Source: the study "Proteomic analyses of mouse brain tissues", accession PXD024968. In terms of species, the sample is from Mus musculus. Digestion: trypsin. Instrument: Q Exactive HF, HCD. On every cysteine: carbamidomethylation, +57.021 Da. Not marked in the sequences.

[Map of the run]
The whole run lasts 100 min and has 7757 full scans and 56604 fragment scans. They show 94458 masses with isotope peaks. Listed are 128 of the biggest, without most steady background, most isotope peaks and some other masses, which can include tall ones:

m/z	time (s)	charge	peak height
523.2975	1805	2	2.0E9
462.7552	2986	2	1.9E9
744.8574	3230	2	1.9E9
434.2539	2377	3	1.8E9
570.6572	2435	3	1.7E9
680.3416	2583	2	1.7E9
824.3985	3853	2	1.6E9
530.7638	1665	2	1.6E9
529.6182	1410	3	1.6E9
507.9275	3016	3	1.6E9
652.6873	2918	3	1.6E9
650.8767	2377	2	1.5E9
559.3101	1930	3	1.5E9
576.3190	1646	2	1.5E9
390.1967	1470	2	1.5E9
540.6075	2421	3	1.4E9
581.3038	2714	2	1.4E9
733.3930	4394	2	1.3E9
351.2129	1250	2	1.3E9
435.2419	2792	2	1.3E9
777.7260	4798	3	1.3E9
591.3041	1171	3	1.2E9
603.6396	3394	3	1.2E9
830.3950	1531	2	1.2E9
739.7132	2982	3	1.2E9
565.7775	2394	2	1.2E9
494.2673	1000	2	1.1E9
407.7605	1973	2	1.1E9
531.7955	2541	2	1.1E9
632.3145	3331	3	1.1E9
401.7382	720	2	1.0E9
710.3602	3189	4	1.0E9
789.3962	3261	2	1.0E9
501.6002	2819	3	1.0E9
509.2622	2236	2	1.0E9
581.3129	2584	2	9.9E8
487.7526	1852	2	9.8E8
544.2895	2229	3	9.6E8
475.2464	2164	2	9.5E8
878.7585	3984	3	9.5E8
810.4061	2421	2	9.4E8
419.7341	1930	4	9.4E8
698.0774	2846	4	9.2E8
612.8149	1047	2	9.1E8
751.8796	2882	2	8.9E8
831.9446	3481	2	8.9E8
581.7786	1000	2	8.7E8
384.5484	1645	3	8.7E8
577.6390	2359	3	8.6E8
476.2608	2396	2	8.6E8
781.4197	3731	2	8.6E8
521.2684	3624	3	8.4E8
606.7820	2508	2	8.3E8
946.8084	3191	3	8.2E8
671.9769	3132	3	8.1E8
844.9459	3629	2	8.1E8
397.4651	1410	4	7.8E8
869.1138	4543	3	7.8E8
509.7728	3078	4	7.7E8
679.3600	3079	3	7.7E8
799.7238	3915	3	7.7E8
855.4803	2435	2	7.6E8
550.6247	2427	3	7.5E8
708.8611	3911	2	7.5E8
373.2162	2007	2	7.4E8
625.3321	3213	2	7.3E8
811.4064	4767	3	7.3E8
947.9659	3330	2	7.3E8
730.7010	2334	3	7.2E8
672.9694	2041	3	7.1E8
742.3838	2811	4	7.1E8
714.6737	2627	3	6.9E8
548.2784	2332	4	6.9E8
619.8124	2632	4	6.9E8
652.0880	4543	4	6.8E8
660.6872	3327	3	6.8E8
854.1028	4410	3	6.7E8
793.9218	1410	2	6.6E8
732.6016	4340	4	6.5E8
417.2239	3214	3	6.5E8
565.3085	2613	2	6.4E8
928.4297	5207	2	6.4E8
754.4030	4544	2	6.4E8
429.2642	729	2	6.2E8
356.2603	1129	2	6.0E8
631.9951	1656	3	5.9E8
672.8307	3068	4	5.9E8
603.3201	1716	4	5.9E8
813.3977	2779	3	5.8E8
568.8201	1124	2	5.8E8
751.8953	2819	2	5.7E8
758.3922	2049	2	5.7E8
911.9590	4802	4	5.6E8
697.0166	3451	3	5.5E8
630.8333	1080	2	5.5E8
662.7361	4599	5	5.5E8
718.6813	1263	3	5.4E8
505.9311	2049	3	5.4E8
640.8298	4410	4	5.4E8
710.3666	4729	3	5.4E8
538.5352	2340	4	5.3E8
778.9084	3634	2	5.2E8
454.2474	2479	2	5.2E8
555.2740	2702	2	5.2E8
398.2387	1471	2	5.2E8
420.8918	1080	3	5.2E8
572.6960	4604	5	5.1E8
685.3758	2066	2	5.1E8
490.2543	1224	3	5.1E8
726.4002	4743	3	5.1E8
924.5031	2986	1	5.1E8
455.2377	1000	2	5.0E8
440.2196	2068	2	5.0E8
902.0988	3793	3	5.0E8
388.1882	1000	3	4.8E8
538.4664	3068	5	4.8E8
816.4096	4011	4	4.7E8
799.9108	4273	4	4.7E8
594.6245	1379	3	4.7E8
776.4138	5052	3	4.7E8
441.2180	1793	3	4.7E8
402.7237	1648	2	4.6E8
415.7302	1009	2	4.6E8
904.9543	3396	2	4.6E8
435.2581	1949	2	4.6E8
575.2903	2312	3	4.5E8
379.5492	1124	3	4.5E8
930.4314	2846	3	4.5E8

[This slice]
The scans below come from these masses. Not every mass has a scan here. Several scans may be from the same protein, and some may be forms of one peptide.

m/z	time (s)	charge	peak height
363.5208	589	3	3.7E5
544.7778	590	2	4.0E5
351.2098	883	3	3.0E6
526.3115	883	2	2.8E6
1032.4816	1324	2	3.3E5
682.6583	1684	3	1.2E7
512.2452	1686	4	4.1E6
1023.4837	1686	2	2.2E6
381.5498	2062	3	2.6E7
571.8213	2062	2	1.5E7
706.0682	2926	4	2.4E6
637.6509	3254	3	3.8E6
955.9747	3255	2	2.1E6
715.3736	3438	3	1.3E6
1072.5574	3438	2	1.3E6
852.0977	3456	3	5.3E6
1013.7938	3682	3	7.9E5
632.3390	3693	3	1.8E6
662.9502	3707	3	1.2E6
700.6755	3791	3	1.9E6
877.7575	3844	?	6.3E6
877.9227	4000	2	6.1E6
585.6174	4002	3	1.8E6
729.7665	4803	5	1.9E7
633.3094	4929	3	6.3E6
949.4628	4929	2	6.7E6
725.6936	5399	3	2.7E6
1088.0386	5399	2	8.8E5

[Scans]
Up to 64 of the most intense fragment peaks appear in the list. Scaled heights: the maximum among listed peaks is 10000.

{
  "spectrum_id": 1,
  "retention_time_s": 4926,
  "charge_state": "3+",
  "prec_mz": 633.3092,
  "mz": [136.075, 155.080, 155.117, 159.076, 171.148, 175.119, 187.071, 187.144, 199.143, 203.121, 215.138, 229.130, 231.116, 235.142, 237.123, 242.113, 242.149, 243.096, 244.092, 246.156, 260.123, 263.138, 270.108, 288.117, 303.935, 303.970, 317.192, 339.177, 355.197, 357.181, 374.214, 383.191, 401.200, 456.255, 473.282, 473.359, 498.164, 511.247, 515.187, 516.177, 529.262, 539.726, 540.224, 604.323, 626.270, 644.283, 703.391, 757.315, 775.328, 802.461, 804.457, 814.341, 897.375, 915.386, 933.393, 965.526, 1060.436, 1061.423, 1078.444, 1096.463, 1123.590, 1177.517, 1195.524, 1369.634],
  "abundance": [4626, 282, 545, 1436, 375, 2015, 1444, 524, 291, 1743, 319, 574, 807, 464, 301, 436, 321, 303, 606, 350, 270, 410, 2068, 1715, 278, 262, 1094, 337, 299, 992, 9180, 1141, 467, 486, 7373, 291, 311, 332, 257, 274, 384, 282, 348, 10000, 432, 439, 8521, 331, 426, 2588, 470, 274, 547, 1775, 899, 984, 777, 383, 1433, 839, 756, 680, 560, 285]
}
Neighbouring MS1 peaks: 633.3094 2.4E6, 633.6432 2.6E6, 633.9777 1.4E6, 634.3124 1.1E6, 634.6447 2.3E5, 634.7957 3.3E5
Proposed peptide: DATLQDMGTYVVMVGAAR
ID confidence: confident
Fragment assignments: 136.075 = imm. Y; 159.076 = a2; 171.148 = int. VV-CO; 175.119 = y1; 187.071 = b2; 187.144 = int. TL-CO; 199.143 = int. VV; 203.121 = int. VM-CO; 215.138 = int. TL; 229.130 = y2-NH3; 231.116 = int. VM; 235.142 = int. YV-CO; 242.149 = int. LQ; 244.092 = int. QD; 246.156 = y2; 260.123 = a3; 263.138 = int. YV; 270.108 = b3-H2O; 288.117 = b3; 317.192 = y3; 374.214 = y4; 383.191 = b4-H2O; 401.200 = b4; 456.255 = y5-NH3; 473.282 = y5; 511.247 = b5-H2O; 529.262 = b5; 604.323 = y6; 626.270 = b6-H2O; 644.283 = b6; 703.391 = y7; 757.315 = b7-H2O; 775.328 = b7; 802.461 = y8; 814.341 = b8-H2O; 915.386 = b9-H2O; 933.393 = b9; 965.526 = y9; 1078.444 = b10-H2O; 1096.463 = b10; 1123.590 = y11; 1177.517 = b11-H2O; 1195.524 = b11

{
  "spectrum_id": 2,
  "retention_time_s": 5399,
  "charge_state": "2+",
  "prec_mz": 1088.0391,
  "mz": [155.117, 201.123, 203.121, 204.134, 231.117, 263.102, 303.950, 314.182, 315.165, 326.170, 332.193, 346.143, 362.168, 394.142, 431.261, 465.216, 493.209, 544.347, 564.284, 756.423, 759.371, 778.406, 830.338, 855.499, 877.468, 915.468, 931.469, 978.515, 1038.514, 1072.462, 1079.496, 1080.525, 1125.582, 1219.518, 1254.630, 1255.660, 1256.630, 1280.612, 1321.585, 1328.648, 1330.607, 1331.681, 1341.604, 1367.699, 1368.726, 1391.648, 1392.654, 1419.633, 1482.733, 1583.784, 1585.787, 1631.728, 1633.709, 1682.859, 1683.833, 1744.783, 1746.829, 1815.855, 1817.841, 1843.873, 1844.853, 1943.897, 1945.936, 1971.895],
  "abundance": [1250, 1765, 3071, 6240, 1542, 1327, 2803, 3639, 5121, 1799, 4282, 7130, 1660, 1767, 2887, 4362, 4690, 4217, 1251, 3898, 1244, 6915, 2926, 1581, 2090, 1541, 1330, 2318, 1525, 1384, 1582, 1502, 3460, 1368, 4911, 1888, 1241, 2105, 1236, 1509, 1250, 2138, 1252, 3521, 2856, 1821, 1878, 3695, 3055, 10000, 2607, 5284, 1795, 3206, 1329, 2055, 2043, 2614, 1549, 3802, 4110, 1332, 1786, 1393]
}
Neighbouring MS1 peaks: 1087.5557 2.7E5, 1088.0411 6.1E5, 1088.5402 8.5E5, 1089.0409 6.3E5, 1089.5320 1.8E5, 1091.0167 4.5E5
Proposed peptide: VMDFVTDLEFTVPDLVQGK with a sodium ion in place of a proton (+21.982 Da); the site is not settled
ID confidence: fairly confident
Fragment assignments: 201.123 = int. VT; 203.121 = a2; 204.134 = y2; 231.117 = b2; 263.102 = int. DF; 314.182 = y3-H2O; 315.165 = y3-NH3; 326.170 = int. PDL; 332.193 = y3; 346.143 = b3; 362.168 = int. DFV; 394.142 = int. MDF; 431.261 = y4; 465.216 = a4; 493.209 = b4; 544.347 = y5; 756.423 = y7; 855.499 = y8; 915.468 = y16(2+); 1038.514 = y18(2+); 1072.462 = b9; 1219.518 = b10; 1254.630 = y11; 1367.699 = y12; 1391.648 = a12; 1392.654 = a12 iso1; 1419.633 = b12; 1482.733 = y13; 1583.784 = y14; 1631.728 = b14; 1682.859 = y15; 1744.783 = b15; 1843.873 = b16

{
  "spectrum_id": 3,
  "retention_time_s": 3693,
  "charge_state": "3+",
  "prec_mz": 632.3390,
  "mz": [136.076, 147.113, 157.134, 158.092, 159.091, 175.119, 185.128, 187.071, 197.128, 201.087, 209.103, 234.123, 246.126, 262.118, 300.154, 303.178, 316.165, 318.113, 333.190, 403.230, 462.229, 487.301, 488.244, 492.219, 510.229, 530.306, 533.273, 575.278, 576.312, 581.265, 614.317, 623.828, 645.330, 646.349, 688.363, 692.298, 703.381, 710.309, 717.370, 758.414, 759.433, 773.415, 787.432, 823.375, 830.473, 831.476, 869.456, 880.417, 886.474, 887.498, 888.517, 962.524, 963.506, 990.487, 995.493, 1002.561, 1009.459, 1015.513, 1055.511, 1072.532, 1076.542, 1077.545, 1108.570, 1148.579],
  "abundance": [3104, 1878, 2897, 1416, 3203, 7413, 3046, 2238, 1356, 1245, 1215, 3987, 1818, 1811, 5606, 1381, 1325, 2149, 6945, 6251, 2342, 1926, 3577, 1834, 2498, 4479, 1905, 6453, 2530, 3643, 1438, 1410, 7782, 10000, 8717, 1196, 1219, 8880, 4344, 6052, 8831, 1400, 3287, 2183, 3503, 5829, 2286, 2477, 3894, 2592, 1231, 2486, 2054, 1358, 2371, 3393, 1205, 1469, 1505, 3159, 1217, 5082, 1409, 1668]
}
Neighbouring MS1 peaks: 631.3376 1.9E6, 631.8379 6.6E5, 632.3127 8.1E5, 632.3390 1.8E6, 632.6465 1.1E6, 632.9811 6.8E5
Proposed peptide: MKTISAYAELVISPSER
ID confidence: fairly confident
Fragment assignments: 136.076 = imm. Y; 158.092 = y1-NH3; 175.119 = y1; 488.244 = y4; 575.278 = y5; 688.363 = y6; 787.432 = y7; 995.493 = b9; 1108.570 = b10

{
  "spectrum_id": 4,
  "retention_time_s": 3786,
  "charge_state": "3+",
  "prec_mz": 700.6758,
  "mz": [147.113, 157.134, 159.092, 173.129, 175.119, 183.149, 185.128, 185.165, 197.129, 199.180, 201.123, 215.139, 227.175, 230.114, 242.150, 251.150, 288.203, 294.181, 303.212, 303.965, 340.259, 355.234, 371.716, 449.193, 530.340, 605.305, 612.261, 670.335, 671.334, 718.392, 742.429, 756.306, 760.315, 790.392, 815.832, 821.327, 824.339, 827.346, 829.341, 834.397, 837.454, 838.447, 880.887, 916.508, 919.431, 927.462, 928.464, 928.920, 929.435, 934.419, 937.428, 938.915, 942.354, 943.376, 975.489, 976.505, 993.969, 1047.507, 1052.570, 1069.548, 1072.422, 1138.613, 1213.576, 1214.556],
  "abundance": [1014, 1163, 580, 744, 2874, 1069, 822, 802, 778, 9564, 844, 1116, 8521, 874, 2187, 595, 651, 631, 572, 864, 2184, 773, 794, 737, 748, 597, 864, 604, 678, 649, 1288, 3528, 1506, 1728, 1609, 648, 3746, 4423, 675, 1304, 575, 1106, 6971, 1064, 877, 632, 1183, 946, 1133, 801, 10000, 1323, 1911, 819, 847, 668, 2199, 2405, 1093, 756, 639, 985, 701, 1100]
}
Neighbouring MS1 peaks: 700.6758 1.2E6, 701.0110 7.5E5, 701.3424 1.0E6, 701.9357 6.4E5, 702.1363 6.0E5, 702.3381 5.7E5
Proposed peptide: ILIIQNAQLEDAGSYNCR + a sodium ion in place of a proton (+21.982 Da) (site open)
ID confidence: fairly confident
Fragment assignments: 175.119 = y1; 199.180 = a2; 227.175 = b2; 242.150 = int. IQ; 340.259 = b3; 355.234 = int. IIQ; 449.193 = y3; 612.261 = y4; 756.306 = y6; 760.315 = y13(2+); 815.832 = y14-NH3(2+); 824.339 = y14(2+); 827.346 = y7; 880.887 = y15(2+); 928.920 = y16-NH3(2+); 937.428 = y16(2+); 993.969 = y17(2+)

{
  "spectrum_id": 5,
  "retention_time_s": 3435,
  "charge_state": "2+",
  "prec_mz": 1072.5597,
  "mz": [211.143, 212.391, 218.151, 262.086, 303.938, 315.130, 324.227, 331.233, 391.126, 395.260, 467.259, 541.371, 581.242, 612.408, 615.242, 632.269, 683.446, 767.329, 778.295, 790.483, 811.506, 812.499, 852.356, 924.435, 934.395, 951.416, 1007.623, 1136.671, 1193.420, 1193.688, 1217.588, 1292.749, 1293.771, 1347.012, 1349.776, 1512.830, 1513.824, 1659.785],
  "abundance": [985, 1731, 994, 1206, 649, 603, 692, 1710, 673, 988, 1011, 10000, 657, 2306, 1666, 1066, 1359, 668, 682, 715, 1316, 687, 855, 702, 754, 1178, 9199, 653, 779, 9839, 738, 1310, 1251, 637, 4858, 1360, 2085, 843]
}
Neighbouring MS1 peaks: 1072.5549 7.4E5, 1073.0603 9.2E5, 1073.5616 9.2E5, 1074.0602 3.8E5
Proposed peptide: VAAENM[Oxidation]YGVGEPVQAAPIIAK
ID confidence: confident
Fragment assignments: 211.143 = int. PI; 218.151 = y2; 262.086 = int. NM[Oxidation]; 315.130 = int. AEN; 324.227 = int. PII; 331.233 = y3; 391.126 = int. ENM[Oxidation]; 467.259 = int. PVQAA; 541.371 = y5; 612.408 = y6; 615.242 = b6-NH3; 632.269 = b6; 683.446 = y7; 811.506 = y8; 852.356 = b8; 934.395 = b9-NH3; 951.416 = b9; 1007.623 = y10; 1136.671 = y11; 1193.688 = y12; 1292.749 = y13; 1349.776 = y14; 1512.830 = y15; 1513.824 = y15 iso1

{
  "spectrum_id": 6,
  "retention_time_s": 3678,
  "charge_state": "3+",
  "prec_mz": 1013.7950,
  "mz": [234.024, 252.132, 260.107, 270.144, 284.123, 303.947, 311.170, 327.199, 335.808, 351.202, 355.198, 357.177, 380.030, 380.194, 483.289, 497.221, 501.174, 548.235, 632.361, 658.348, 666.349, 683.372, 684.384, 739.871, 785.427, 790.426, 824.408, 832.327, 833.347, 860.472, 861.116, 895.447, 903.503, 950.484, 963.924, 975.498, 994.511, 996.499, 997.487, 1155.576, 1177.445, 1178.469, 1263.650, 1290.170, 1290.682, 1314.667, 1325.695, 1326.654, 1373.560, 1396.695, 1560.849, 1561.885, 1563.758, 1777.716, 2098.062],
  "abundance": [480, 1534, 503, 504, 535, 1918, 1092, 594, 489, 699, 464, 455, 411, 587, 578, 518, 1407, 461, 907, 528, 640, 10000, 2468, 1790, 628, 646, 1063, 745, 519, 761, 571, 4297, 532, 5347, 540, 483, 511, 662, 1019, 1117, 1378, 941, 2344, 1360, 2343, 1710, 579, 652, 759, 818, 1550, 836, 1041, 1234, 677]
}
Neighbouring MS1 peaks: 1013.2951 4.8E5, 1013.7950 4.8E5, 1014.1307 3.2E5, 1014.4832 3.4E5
Proposed peptide: CGPGEPAYTDEPVNMSAPATVPDPPENVK
ID confidence: fairly confident
Fragment assignments: 252.132 = int. PAT-H2O; 270.144 = int. PAT; 284.123 = int. PGE; 311.170 = int. PVN; 501.174 = b5; 548.235 = int. PAYTD; 666.349 = y6-NH3; 683.372 = y6; 832.327 = b8; 895.447 = y8; 994.511 = y9; 996.499 = y19(2+); 1177.445 = b11; 1263.650 = y12; 1373.560 = b13

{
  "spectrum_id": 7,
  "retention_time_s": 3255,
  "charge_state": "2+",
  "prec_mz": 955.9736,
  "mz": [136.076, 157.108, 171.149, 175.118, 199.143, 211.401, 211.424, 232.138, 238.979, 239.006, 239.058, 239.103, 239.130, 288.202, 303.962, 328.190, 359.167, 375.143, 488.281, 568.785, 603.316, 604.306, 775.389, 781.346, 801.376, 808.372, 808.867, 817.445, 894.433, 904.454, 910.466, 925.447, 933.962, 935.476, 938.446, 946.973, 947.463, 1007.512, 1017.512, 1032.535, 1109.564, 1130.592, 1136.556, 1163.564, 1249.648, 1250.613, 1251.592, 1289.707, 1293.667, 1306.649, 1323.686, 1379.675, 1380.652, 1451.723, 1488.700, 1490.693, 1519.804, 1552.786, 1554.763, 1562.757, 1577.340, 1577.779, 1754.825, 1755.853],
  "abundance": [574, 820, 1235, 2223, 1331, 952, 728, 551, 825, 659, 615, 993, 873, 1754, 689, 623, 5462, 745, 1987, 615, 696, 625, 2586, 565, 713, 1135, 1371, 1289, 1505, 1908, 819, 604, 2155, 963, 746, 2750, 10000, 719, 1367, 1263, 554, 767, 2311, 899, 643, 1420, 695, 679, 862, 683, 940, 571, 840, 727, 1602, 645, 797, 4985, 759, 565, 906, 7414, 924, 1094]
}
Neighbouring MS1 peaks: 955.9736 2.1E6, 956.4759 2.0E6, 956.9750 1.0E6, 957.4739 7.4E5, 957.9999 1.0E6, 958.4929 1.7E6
Proposed peptide: RSDTGTYIIEAVNVCGR
ID confidence: confident
Fragment assignments: 136.076 = imm. Y; 157.108 = y1-H2O; 175.118 = y1; 232.138 = y2; 359.167 = b3; 375.143 = y3-NH3; 568.785 = b10(2+); 604.306 = b11(2+); 775.389 = y7; 781.346 = b7; 894.433 = b8; 946.973 = precursor-H2O(2+); 947.463 = precursor-NH3(2+); 1007.512 = b9; 1017.512 = y9; 1130.592 = y10; 1136.556 = b10; 1293.667 = y11; 1306.649 = b12; 1451.723 = y13; 1519.804 = b14; 1552.786 = y14; 1754.825 = y16

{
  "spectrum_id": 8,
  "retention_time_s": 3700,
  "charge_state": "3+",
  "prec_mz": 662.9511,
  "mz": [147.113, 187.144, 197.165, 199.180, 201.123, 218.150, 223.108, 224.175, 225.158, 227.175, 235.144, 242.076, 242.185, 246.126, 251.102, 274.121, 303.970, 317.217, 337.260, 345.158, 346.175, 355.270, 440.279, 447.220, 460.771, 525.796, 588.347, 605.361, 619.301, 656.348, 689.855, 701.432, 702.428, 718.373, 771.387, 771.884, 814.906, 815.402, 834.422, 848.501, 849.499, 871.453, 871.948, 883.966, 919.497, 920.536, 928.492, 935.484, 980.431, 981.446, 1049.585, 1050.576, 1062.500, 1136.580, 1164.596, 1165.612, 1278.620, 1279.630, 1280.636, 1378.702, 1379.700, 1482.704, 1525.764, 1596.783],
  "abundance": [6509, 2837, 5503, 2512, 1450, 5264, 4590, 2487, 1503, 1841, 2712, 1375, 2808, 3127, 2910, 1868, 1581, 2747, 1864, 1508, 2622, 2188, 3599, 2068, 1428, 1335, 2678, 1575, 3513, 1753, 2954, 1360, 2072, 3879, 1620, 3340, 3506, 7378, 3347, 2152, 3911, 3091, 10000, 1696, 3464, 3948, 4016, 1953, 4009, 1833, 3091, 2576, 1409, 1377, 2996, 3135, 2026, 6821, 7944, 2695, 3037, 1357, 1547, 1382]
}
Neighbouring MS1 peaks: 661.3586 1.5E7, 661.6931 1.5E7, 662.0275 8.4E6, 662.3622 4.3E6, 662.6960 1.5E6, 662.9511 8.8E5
Proposed peptide: DCGFPDEGEYVVTAGQDK
ID confidence: tentative
Fragment assignments: 147.113 = y1; 447.220 = y4; 619.301 = y6; 718.373 = y7
Probable co-eluting peptide: KLLSYVDDEAFIRDVAK, 3+, precursor 661.36. Ions: 218.150 = y2; 242.185 = b2; 317.217 = y3; 355.270 = b3; 588.347 = y5; 701.432 = y6; 848.501 = y7

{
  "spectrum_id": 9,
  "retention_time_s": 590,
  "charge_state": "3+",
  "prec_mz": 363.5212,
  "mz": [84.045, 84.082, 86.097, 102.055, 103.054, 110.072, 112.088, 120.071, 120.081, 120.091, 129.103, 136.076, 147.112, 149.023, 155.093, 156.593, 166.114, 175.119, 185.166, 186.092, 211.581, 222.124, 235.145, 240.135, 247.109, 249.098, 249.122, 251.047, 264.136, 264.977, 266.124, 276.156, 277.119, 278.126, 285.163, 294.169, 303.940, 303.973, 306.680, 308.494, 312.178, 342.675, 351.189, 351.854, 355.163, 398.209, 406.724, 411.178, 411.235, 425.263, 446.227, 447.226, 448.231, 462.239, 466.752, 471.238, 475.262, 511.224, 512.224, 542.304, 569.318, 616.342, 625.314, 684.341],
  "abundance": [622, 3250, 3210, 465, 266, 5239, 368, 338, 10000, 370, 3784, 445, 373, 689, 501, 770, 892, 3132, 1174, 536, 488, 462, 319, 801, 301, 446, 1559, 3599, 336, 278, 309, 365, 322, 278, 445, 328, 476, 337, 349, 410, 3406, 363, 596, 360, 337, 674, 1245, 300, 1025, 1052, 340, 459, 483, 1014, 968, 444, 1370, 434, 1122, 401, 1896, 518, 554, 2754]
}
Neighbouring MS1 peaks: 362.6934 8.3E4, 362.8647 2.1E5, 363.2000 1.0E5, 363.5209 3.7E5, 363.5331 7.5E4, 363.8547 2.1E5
Proposed peptide: FEKDGSIHR
ID confidence: confident
Fragment assignments: 84.045 = imm. E-H2O; 84.082 = imm. K-NH3; 86.097 = imm. L/I; 102.055 = imm. E; 110.072 = imm. H; 112.088 = imm. R-NH3; 120.081 = imm. F; 156.593 = y2(2+); 175.119 = y1; 249.122 = a2; 276.156 = y5-H2O(2+); 277.119 = b2; 285.163 = y5(2+); 294.169 = y2-H2O; 312.178 = y2; 342.675 = y6(2+); 398.209 = y7-NH3(2+); 406.724 = y7(2+); 425.263 = y3; 462.239 = y8-H2O(2+); 569.318 = y5; 684.341 = y6

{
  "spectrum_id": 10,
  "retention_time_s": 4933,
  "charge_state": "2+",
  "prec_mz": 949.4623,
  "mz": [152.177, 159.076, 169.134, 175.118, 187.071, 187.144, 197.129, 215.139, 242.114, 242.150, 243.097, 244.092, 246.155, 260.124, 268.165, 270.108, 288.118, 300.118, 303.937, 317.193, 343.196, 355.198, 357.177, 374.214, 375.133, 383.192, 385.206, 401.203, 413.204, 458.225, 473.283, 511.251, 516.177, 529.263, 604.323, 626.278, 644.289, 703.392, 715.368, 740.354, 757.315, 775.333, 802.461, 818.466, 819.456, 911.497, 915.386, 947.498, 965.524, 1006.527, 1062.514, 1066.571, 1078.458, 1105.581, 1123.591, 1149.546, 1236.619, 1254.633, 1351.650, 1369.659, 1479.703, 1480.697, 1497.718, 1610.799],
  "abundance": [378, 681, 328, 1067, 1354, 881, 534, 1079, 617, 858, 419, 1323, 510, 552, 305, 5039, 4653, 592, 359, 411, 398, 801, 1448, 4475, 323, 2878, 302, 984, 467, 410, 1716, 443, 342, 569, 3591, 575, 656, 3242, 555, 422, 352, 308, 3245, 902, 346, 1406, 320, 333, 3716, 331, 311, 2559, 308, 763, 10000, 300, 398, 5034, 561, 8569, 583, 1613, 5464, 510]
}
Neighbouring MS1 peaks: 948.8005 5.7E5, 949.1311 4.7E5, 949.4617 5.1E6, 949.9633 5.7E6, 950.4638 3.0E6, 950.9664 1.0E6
Same neutral mass as scan 1, at another charge and at about the same time. Shared peaks include scan 1's y3, y4, y5, y6, y7, y8, y9 and y11.
Proposed peptide: DATLQDMGTYVVMVGAAR
ID confidence: confident
Fragment assignments: 159.076 = a2; 175.118 = y1; 187.071 = b2; 187.144 = int. TL-CO; 197.129 = int. TL-H2O; 215.139 = int. TL; 242.150 = int. LQ; 244.092 = int. QD; 246.155 = y2; 260.124 = a3; 270.108 = b3-H2O; 288.118 = b3; 317.193 = y3; 343.196 = int. TLQ; 357.177 = int. LQD; 374.214 = y4; 375.133 = int. QDM; 383.192 = b4-H2O; 401.203 = b4; 458.225 = int. TLQD; 473.283 = y5; 511.251 = b5-H2O; 529.263 = b5; 604.323 = y6; 626.278 = b6-H2O; 644.289 = b6; 703.392 = y7; 740.354 = y14-H2O(2+); 757.315 = b7-H2O; 775.333 = b7; 802.461 = y8; 915.386 = b9-H2O; 965.524 = y9; 1066.571 = y10; 1078.458 = b10-H2O; 1105.581 = y11-H2O; 1123.591 = y11; 1236.619 = y12-H2O; 1254.633 = y12; 1351.650 = y13-H2O; 1369.659 = y13; 1479.703 = y14-H2O; 1480.697 = y14-NH3; 1497.718 = y14; 1610.799 = y15

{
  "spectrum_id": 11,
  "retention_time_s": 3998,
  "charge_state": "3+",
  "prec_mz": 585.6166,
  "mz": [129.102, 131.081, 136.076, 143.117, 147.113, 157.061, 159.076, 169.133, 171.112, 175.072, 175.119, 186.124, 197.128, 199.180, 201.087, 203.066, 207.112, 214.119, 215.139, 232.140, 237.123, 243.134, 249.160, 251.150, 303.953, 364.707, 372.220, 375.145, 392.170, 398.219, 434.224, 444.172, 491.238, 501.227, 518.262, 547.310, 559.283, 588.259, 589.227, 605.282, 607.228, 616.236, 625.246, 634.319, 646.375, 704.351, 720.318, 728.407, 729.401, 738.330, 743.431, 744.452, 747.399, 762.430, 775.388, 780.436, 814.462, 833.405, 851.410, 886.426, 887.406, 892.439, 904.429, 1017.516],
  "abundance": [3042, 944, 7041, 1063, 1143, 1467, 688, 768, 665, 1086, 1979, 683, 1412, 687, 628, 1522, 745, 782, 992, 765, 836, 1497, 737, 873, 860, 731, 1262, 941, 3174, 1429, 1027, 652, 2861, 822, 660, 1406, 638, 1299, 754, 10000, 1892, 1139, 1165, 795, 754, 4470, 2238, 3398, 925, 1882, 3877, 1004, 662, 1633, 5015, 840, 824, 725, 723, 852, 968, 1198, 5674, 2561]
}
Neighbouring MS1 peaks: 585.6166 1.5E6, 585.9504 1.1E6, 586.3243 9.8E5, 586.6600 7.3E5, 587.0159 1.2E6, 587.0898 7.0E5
Against scan 7, the neutral mass is about 156.10 Da lighter. Recurring here: that scan's y1, y2, y7 and y9. Moved by the same mass: scan 7's b3 to 203.066 (b2 here), b7 to 625.246 (b6 here), b8 to 738.330 (b7 here), b9 to 851.410 (b8 here).
Proposed peptide: SDTGTYIIEAVNVCGR
ID confidence: confident
Fragment assignments: 131.081 = int. TG-CO; 136.076 = imm. Y; 143.117 = int. AV-CO; 159.076 = int. TG; 171.112 = int. AV; 175.072 = a2; 175.119 = y1; 186.124 = int. VN-CO; 201.087 = int. EA; 203.066 = b2; 214.119 = int. VN; 215.139 = int. IE-CO; 232.140 = y2; 243.134 = int. IE; 375.145 = y3-NH3; 392.170 = y3; 444.172 = b5-H2O; 491.238 = y4; 518.262 = y14(3+); 588.259 = y5-NH3; 605.282 = y5; 625.246 = b6; 704.351 = y6; 720.318 = b7-H2O; 738.330 = b7; 775.388 = y7; 833.405 = b8-H2O; 851.410 = b8; 886.426 = y8-H2O; 887.406 = y8-NH3; 904.429 = y8; 1017.516 = y9
Probable co-eluting peptide: IHFPLATYAPVISAEK, 3+, precursor 586.33. Ions: 147.113 = y1; 251.150 = b2; 398.219 = b3; 434.224 = y4; 547.310 = y5; 646.375 = y6; 743.431 = y7; 780.436 = b7; 814.462 = y8

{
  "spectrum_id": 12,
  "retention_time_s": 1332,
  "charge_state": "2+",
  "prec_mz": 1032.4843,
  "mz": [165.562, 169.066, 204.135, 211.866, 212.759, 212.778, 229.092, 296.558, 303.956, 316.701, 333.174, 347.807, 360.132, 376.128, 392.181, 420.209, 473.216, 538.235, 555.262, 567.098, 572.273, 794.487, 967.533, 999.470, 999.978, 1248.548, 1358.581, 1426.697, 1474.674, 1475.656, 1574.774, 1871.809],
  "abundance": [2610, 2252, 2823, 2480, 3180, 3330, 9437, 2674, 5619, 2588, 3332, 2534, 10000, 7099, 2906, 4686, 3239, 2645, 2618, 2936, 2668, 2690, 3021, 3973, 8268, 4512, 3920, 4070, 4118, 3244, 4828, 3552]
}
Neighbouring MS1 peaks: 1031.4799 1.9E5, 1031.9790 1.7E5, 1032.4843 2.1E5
Proposed peptide: NNM[Oxidation]IVVQGDKHQMMSEGK isolated at M+2
ID confidence: leaning
Other possibilities: NNMIVVQGDKHQM[Oxidation]MSEGK isolated at M+2 (doubtful)
Fragment assignments (best match): 204.135 = y2; 229.092 = b2; 333.174 = y3; 376.128 = b3; 420.209 = y4; 1358.581 = y12-NH3; 1474.674 = y13

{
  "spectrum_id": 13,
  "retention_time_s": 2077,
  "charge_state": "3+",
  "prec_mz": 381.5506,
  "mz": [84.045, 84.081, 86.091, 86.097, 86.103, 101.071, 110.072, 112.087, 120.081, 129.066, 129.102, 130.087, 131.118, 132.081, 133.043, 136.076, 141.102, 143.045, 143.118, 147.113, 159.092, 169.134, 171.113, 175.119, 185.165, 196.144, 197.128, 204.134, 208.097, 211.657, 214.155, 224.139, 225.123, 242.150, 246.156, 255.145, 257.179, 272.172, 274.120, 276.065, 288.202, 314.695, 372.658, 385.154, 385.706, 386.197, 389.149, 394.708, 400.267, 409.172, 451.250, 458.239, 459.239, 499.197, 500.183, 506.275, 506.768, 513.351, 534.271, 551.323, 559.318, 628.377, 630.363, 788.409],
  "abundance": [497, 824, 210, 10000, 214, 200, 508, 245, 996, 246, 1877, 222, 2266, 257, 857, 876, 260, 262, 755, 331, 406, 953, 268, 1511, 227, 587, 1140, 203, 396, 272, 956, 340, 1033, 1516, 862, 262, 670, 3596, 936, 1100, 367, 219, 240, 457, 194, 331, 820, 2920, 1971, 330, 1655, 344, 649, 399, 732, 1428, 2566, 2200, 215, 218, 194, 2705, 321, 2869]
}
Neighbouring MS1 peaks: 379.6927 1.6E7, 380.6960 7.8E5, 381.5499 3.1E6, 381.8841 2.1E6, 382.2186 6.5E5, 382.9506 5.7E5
Proposed peptide: LQICDIKPR
ID confidence: confident
Fragment assignments: 84.045 = imm. Q-NH3; 84.081 = imm. K-NH3; 86.097 = imm. L/I; 101.071 = imm. Q; 112.087 = imm. R-NH3; 133.043 = imm. C(cam); 175.119 = y1; 214.155 = a2; 224.139 = b2-H2O; 225.123 = b2-NH3; 242.150 = b2; 255.145 = y2-NH3; 257.179 = y4(2+); 272.172 = y2; 274.120 = int. IC; 276.065 = int. CD; 314.695 = y5(2+); 385.706 = y6-H2O(2+); 386.197 = y6-NH3(2+); 389.149 = int. ICD; 394.708 = y6(2+); 400.267 = y3; 451.250 = y7(2+); 506.275 = y8-H2O(2+); 506.768 = y8-NH3(2+); 513.351 = y4; 628.377 = y5; 788.409 = y6

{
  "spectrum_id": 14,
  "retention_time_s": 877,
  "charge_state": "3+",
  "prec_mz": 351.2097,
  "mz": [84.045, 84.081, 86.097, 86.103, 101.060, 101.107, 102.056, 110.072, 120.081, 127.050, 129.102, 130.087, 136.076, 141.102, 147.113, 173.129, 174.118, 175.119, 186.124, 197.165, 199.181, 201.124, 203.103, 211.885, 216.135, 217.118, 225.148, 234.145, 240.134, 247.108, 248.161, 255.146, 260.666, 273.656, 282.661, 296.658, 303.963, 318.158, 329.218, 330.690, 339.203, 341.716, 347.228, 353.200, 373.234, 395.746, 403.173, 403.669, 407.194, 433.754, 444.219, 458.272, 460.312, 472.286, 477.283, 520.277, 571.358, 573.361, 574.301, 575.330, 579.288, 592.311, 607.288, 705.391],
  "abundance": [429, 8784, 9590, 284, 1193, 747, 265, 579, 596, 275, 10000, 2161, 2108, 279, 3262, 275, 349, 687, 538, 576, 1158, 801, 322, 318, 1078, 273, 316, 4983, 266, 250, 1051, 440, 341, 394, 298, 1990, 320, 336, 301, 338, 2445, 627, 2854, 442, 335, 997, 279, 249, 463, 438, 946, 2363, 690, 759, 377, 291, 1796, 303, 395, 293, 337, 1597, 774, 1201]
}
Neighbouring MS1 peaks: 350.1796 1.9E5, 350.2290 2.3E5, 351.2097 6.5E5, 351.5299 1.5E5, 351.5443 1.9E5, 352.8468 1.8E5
Proposed peptide: GKKYDIISK
ID confidence: confident
Fragment assignments: 84.081 = imm. K-NH3; 86.097 = imm. L/I; 101.107 = imm. K; 129.102 = y1-H2O; 130.087 = y1-NH3; 136.076 = imm. Y; 147.113 = y1; 173.129 = int. IS-CO; 174.118 = y3(2+); 186.124 = b2; 201.124 = int. IS; 216.135 = y2-H2O; 217.118 = y2-NH3; 234.145 = y2; 296.658 = b5(2+); 329.218 = y3-H2O; 347.228 = y3; 353.200 = b6(2+); 407.194 = int. KYD; 433.754 = y7(2+); 460.312 = y4; 477.283 = b4; 520.277 = int. KYDI; 574.301 = b5-H2O; 575.330 = y5; 592.311 = b5; 705.391 = b6

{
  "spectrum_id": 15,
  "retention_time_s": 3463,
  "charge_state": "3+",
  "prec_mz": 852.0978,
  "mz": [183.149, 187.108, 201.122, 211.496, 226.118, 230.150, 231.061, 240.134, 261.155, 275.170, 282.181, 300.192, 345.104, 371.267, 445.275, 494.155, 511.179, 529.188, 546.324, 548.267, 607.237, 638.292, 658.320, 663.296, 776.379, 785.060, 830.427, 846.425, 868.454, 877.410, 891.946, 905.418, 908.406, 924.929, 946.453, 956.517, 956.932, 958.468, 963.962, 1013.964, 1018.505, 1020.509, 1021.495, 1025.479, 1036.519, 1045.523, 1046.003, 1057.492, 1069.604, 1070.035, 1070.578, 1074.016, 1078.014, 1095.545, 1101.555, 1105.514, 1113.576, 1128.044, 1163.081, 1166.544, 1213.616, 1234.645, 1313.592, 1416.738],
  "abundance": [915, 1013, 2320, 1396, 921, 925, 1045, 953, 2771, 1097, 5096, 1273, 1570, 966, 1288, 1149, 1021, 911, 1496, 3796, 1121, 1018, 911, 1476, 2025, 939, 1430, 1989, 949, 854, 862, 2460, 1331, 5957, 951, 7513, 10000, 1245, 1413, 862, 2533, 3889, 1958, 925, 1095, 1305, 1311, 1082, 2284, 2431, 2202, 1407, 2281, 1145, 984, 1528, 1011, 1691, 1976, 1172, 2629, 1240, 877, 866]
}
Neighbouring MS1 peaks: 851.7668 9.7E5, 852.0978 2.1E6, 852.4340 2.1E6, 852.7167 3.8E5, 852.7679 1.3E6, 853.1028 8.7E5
Proposed peptide: KTWVLVTDRADSCEFTVTGLQK
ID confidence: fairly confident
Fragment assignments: 230.150 = b2; 275.170 = y2; 445.275 = y4; 546.324 = y5; 846.425 = precursor-NH3(3+); 905.418 = y16-H2O(2+); 946.453 = b16-H2O(2+); 963.962 = y17(2+); 1020.509 = y18(2+); 1070.035 = y19(2+); 1163.081 = y20(2+); 1213.616 = y21(2+)
Probable co-eluting peptide: LSVVDQEKVDKFM[Oxidation]IELDGTENK, 3+, precursor 851.76. Ions: 201.122 = b2; 261.155 = y2; 300.192 = b3; 548.267 = y5; 663.296 = y6; 776.379 = y7; 1018.505 = y9; 1113.576 = b10

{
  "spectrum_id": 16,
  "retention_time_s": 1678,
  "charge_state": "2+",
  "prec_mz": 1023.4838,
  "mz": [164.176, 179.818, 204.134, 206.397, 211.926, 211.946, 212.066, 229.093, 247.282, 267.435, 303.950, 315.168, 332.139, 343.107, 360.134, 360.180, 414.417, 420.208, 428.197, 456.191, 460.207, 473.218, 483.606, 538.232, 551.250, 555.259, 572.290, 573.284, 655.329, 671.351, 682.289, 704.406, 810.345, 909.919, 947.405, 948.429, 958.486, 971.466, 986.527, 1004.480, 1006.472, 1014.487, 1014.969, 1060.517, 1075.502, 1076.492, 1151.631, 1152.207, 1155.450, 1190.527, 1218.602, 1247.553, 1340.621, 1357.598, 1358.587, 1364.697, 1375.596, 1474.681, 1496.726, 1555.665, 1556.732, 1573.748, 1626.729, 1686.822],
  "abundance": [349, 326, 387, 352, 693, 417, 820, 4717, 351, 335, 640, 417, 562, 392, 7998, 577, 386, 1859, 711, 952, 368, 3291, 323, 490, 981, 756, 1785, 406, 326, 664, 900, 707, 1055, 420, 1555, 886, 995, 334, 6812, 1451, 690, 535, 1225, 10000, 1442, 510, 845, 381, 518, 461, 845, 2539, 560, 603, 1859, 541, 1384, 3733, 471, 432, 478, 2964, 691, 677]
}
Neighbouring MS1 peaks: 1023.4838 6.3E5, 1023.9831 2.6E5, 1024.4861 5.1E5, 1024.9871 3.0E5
Proposed peptide: NNMIVVQGDKHQMMSEGK
ID confidence: confident
Fragment assignments: 204.134 = y2; 212.066 = b2-NH3; 229.093 = b2; 315.168 = y3-H2O; 332.139 = a3; 343.107 = b3-NH3; 360.134 = b3; 420.208 = y4; 456.191 = b4-NH3; 473.218 = b4; 551.250 = y5; 555.259 = b5-NH3; 572.290 = b5; 671.351 = b6; 682.289 = y6; 810.345 = y7; 947.405 = y8; 971.466 = b9; 1014.487 = precursor-H2O(2+); 1014.969 = precursor-NH3(2+); 1075.502 = y9; 1190.527 = y10; 1218.602 = b11-H2O; 1247.553 = y11; 1357.598 = y12-H2O; 1358.587 = y12-NH3; 1375.596 = y12; 1474.681 = y13; 1556.732 = y14-NH3; 1573.748 = y14; 1686.822 = y15

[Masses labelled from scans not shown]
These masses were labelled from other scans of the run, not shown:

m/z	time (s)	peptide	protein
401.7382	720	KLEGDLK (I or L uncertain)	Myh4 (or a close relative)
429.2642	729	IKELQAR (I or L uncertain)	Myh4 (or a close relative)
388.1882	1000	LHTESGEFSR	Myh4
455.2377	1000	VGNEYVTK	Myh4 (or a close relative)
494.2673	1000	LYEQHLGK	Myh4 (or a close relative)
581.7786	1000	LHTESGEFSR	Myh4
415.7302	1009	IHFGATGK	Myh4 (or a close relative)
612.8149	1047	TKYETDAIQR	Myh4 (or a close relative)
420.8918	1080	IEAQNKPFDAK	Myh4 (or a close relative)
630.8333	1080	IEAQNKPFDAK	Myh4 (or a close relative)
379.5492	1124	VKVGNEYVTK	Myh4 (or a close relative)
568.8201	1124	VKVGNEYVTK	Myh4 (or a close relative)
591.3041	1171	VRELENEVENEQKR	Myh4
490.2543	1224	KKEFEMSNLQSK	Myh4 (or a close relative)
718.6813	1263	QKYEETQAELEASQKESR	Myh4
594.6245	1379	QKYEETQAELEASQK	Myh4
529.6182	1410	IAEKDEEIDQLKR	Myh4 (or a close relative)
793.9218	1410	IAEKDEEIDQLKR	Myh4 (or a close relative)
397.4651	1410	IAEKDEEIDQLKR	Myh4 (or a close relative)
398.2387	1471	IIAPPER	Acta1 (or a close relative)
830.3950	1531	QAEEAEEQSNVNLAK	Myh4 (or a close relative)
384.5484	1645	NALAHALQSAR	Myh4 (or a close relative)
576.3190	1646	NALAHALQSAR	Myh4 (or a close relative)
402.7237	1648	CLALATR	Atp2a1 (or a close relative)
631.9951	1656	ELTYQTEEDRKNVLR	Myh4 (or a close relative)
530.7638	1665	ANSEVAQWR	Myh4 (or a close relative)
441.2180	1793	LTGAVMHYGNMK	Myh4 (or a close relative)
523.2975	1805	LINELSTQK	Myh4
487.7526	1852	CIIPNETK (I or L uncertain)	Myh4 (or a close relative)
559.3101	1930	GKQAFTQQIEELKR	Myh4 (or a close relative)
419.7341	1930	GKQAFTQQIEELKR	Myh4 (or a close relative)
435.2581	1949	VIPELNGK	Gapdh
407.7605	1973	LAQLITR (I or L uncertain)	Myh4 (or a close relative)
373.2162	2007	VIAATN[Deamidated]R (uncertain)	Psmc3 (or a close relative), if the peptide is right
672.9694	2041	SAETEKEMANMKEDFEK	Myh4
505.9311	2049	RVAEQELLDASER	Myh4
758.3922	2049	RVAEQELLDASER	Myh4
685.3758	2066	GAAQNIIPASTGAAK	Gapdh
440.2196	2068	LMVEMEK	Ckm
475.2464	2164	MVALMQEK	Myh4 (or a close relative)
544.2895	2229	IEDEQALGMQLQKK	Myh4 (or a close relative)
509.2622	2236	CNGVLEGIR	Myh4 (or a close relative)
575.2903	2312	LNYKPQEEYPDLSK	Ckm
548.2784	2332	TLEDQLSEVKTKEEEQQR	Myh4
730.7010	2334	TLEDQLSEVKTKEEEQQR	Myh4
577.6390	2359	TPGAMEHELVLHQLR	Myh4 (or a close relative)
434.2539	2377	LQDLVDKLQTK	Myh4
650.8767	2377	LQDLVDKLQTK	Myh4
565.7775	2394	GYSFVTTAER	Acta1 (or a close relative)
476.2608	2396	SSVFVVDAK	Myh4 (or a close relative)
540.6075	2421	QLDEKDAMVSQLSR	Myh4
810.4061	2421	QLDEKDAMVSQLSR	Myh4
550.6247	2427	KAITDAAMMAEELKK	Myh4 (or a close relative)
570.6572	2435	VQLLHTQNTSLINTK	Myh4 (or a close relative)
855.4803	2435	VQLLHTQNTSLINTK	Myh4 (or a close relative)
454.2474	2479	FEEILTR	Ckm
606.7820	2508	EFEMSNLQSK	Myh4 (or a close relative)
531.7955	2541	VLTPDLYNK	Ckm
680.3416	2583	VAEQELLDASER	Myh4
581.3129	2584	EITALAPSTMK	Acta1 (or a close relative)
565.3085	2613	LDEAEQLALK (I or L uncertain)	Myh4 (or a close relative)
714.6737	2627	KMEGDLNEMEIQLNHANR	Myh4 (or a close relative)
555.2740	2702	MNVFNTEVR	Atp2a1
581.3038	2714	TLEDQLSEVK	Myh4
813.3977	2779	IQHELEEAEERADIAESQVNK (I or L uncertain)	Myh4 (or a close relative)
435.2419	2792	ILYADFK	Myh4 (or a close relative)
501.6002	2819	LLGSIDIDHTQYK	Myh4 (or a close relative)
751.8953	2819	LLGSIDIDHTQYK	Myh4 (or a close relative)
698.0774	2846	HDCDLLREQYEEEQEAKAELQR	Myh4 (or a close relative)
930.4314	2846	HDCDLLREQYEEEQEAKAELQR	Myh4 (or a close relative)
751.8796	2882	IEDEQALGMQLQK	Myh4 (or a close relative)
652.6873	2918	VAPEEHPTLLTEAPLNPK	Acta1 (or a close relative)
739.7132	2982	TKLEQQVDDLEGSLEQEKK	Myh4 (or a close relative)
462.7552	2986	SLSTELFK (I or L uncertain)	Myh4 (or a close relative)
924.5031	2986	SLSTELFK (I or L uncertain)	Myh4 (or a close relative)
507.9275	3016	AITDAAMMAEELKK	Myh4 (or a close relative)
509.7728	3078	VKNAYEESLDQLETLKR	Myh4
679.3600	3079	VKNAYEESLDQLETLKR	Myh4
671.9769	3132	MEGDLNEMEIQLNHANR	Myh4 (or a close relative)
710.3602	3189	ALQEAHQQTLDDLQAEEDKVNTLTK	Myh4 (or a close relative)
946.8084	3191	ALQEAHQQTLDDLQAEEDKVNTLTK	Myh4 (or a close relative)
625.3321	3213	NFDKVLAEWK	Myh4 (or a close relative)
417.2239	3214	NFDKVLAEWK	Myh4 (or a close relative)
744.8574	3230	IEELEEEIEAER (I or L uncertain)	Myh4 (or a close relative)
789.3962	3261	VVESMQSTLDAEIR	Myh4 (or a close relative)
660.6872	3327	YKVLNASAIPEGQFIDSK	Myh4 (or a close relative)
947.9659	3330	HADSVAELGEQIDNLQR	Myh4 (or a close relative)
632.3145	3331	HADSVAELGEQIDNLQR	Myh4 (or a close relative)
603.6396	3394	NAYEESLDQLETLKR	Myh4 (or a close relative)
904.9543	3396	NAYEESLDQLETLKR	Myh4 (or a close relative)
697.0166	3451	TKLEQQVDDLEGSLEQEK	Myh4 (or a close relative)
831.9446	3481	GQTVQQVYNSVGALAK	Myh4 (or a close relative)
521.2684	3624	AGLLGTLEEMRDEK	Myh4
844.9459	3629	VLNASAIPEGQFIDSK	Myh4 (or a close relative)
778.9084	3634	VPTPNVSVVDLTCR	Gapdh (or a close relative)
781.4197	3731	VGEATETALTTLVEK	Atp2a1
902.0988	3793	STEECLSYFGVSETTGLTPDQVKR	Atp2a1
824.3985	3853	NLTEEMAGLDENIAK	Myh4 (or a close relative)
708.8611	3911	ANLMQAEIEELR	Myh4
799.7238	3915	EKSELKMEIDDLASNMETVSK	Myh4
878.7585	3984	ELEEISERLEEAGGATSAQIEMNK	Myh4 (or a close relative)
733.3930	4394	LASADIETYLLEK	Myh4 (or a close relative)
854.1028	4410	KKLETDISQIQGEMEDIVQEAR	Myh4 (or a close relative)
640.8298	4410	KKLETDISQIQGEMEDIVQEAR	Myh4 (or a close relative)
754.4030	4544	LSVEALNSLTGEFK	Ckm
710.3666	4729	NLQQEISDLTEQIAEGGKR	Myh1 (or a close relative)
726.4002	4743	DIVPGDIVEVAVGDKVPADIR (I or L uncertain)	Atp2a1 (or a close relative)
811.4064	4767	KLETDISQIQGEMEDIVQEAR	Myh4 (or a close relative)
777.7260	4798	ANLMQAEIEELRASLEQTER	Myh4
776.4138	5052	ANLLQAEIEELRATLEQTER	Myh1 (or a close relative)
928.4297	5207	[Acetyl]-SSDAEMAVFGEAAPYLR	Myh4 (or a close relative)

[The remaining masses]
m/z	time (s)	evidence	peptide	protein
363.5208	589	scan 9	FEKDGSIHR	Ttn
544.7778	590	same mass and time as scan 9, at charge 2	FEKDGSIHR	Ttn
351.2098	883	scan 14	GKKYDIISK	Ttn
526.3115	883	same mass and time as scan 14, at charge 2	GKKYDIISK	Ttn
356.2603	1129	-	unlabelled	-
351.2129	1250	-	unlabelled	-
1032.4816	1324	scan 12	NNM[Oxidation]IVVQGDKHQMMSEGK isolated at M+2 (site uncertain)	Ttn
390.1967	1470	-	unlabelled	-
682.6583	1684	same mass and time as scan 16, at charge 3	NNMIVVQGDKHQMMSEGK	Ttn
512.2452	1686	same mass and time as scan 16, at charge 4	NNMIVVQGDKHQMMSEGK	Ttn
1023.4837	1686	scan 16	NNMIVVQGDKHQMMSEGK	Ttn
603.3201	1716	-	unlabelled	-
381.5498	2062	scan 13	LQICDIKPR	Ttn
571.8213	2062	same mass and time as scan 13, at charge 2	LQICDIKPR	Ttn
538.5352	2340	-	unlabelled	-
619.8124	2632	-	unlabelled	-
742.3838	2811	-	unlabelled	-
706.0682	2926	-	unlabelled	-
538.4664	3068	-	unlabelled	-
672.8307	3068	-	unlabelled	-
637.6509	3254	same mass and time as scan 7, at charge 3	RSDTGTYIIEAVNVCGR	Ttn
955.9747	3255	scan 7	RSDTGTYIIEAVNVCGR	Ttn
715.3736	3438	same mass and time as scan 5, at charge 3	VAAENM[Oxidation]YGVGEPVQAAPIIAK	Ttn
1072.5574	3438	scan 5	VAAENM[Oxidation]YGVGEPVQAAPIIAK	Ttn
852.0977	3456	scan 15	KTWVLVTDRADSCEFTVTGLQK	Ttn
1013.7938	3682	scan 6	CGPGEPAYTDEPVNMSAPATVPDPPENVK	Ttn
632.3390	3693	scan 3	MKTISAYAELVISPSER	Ttn
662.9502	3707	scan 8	DCGFPDEGEYVVTAGQDK (uncertain)	Ttn, if the peptide is right
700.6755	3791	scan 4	ILIIQNAQLEDAGSYNCR plus a sodium ion in place of a proton (+21.982 Da), site not determined	Ttn
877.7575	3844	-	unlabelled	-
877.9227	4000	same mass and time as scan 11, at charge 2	SDTGTYIIEAVNVCGR	Ttn
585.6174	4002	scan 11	SDTGTYIIEAVNVCGR	Ttn
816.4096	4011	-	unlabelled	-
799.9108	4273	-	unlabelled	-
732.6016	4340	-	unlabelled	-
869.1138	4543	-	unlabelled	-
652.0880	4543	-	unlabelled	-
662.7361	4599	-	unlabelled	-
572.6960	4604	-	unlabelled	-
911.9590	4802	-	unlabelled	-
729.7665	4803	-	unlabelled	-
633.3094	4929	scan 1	DATLQDMGTYVVMVGAAR	Ttn
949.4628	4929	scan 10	DATLQDMGTYVVMVGAAR	Ttn
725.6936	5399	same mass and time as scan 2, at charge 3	VMDFVTDLEFTVPDLVQGK with a sodium ion in place of a proton (+21.982 Da) (unlocalised)	Ttn
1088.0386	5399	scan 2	VMDFVTDLEFTVPDLVQGK + a sodium ion in place of a proton (+21.982 Da) (site open)	Ttn

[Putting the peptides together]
- Scans 1, 2, 3, 4, 5, 6, 7, 9, 10, 11, 12, 13, 14, 15 and 16: 13 peptides of Titin (Ttn, A2ASS6). These scans cover residues 14205-14213, 14307-14324, 14401-14418, 14659-14667, 14736-14753, 14757-14765, 14923-14944, 15232-15248, 15326-15344, 15356-15384, 15544-15560 and 15646-15666 of its 35213 residues. Scan 8 may belong here too.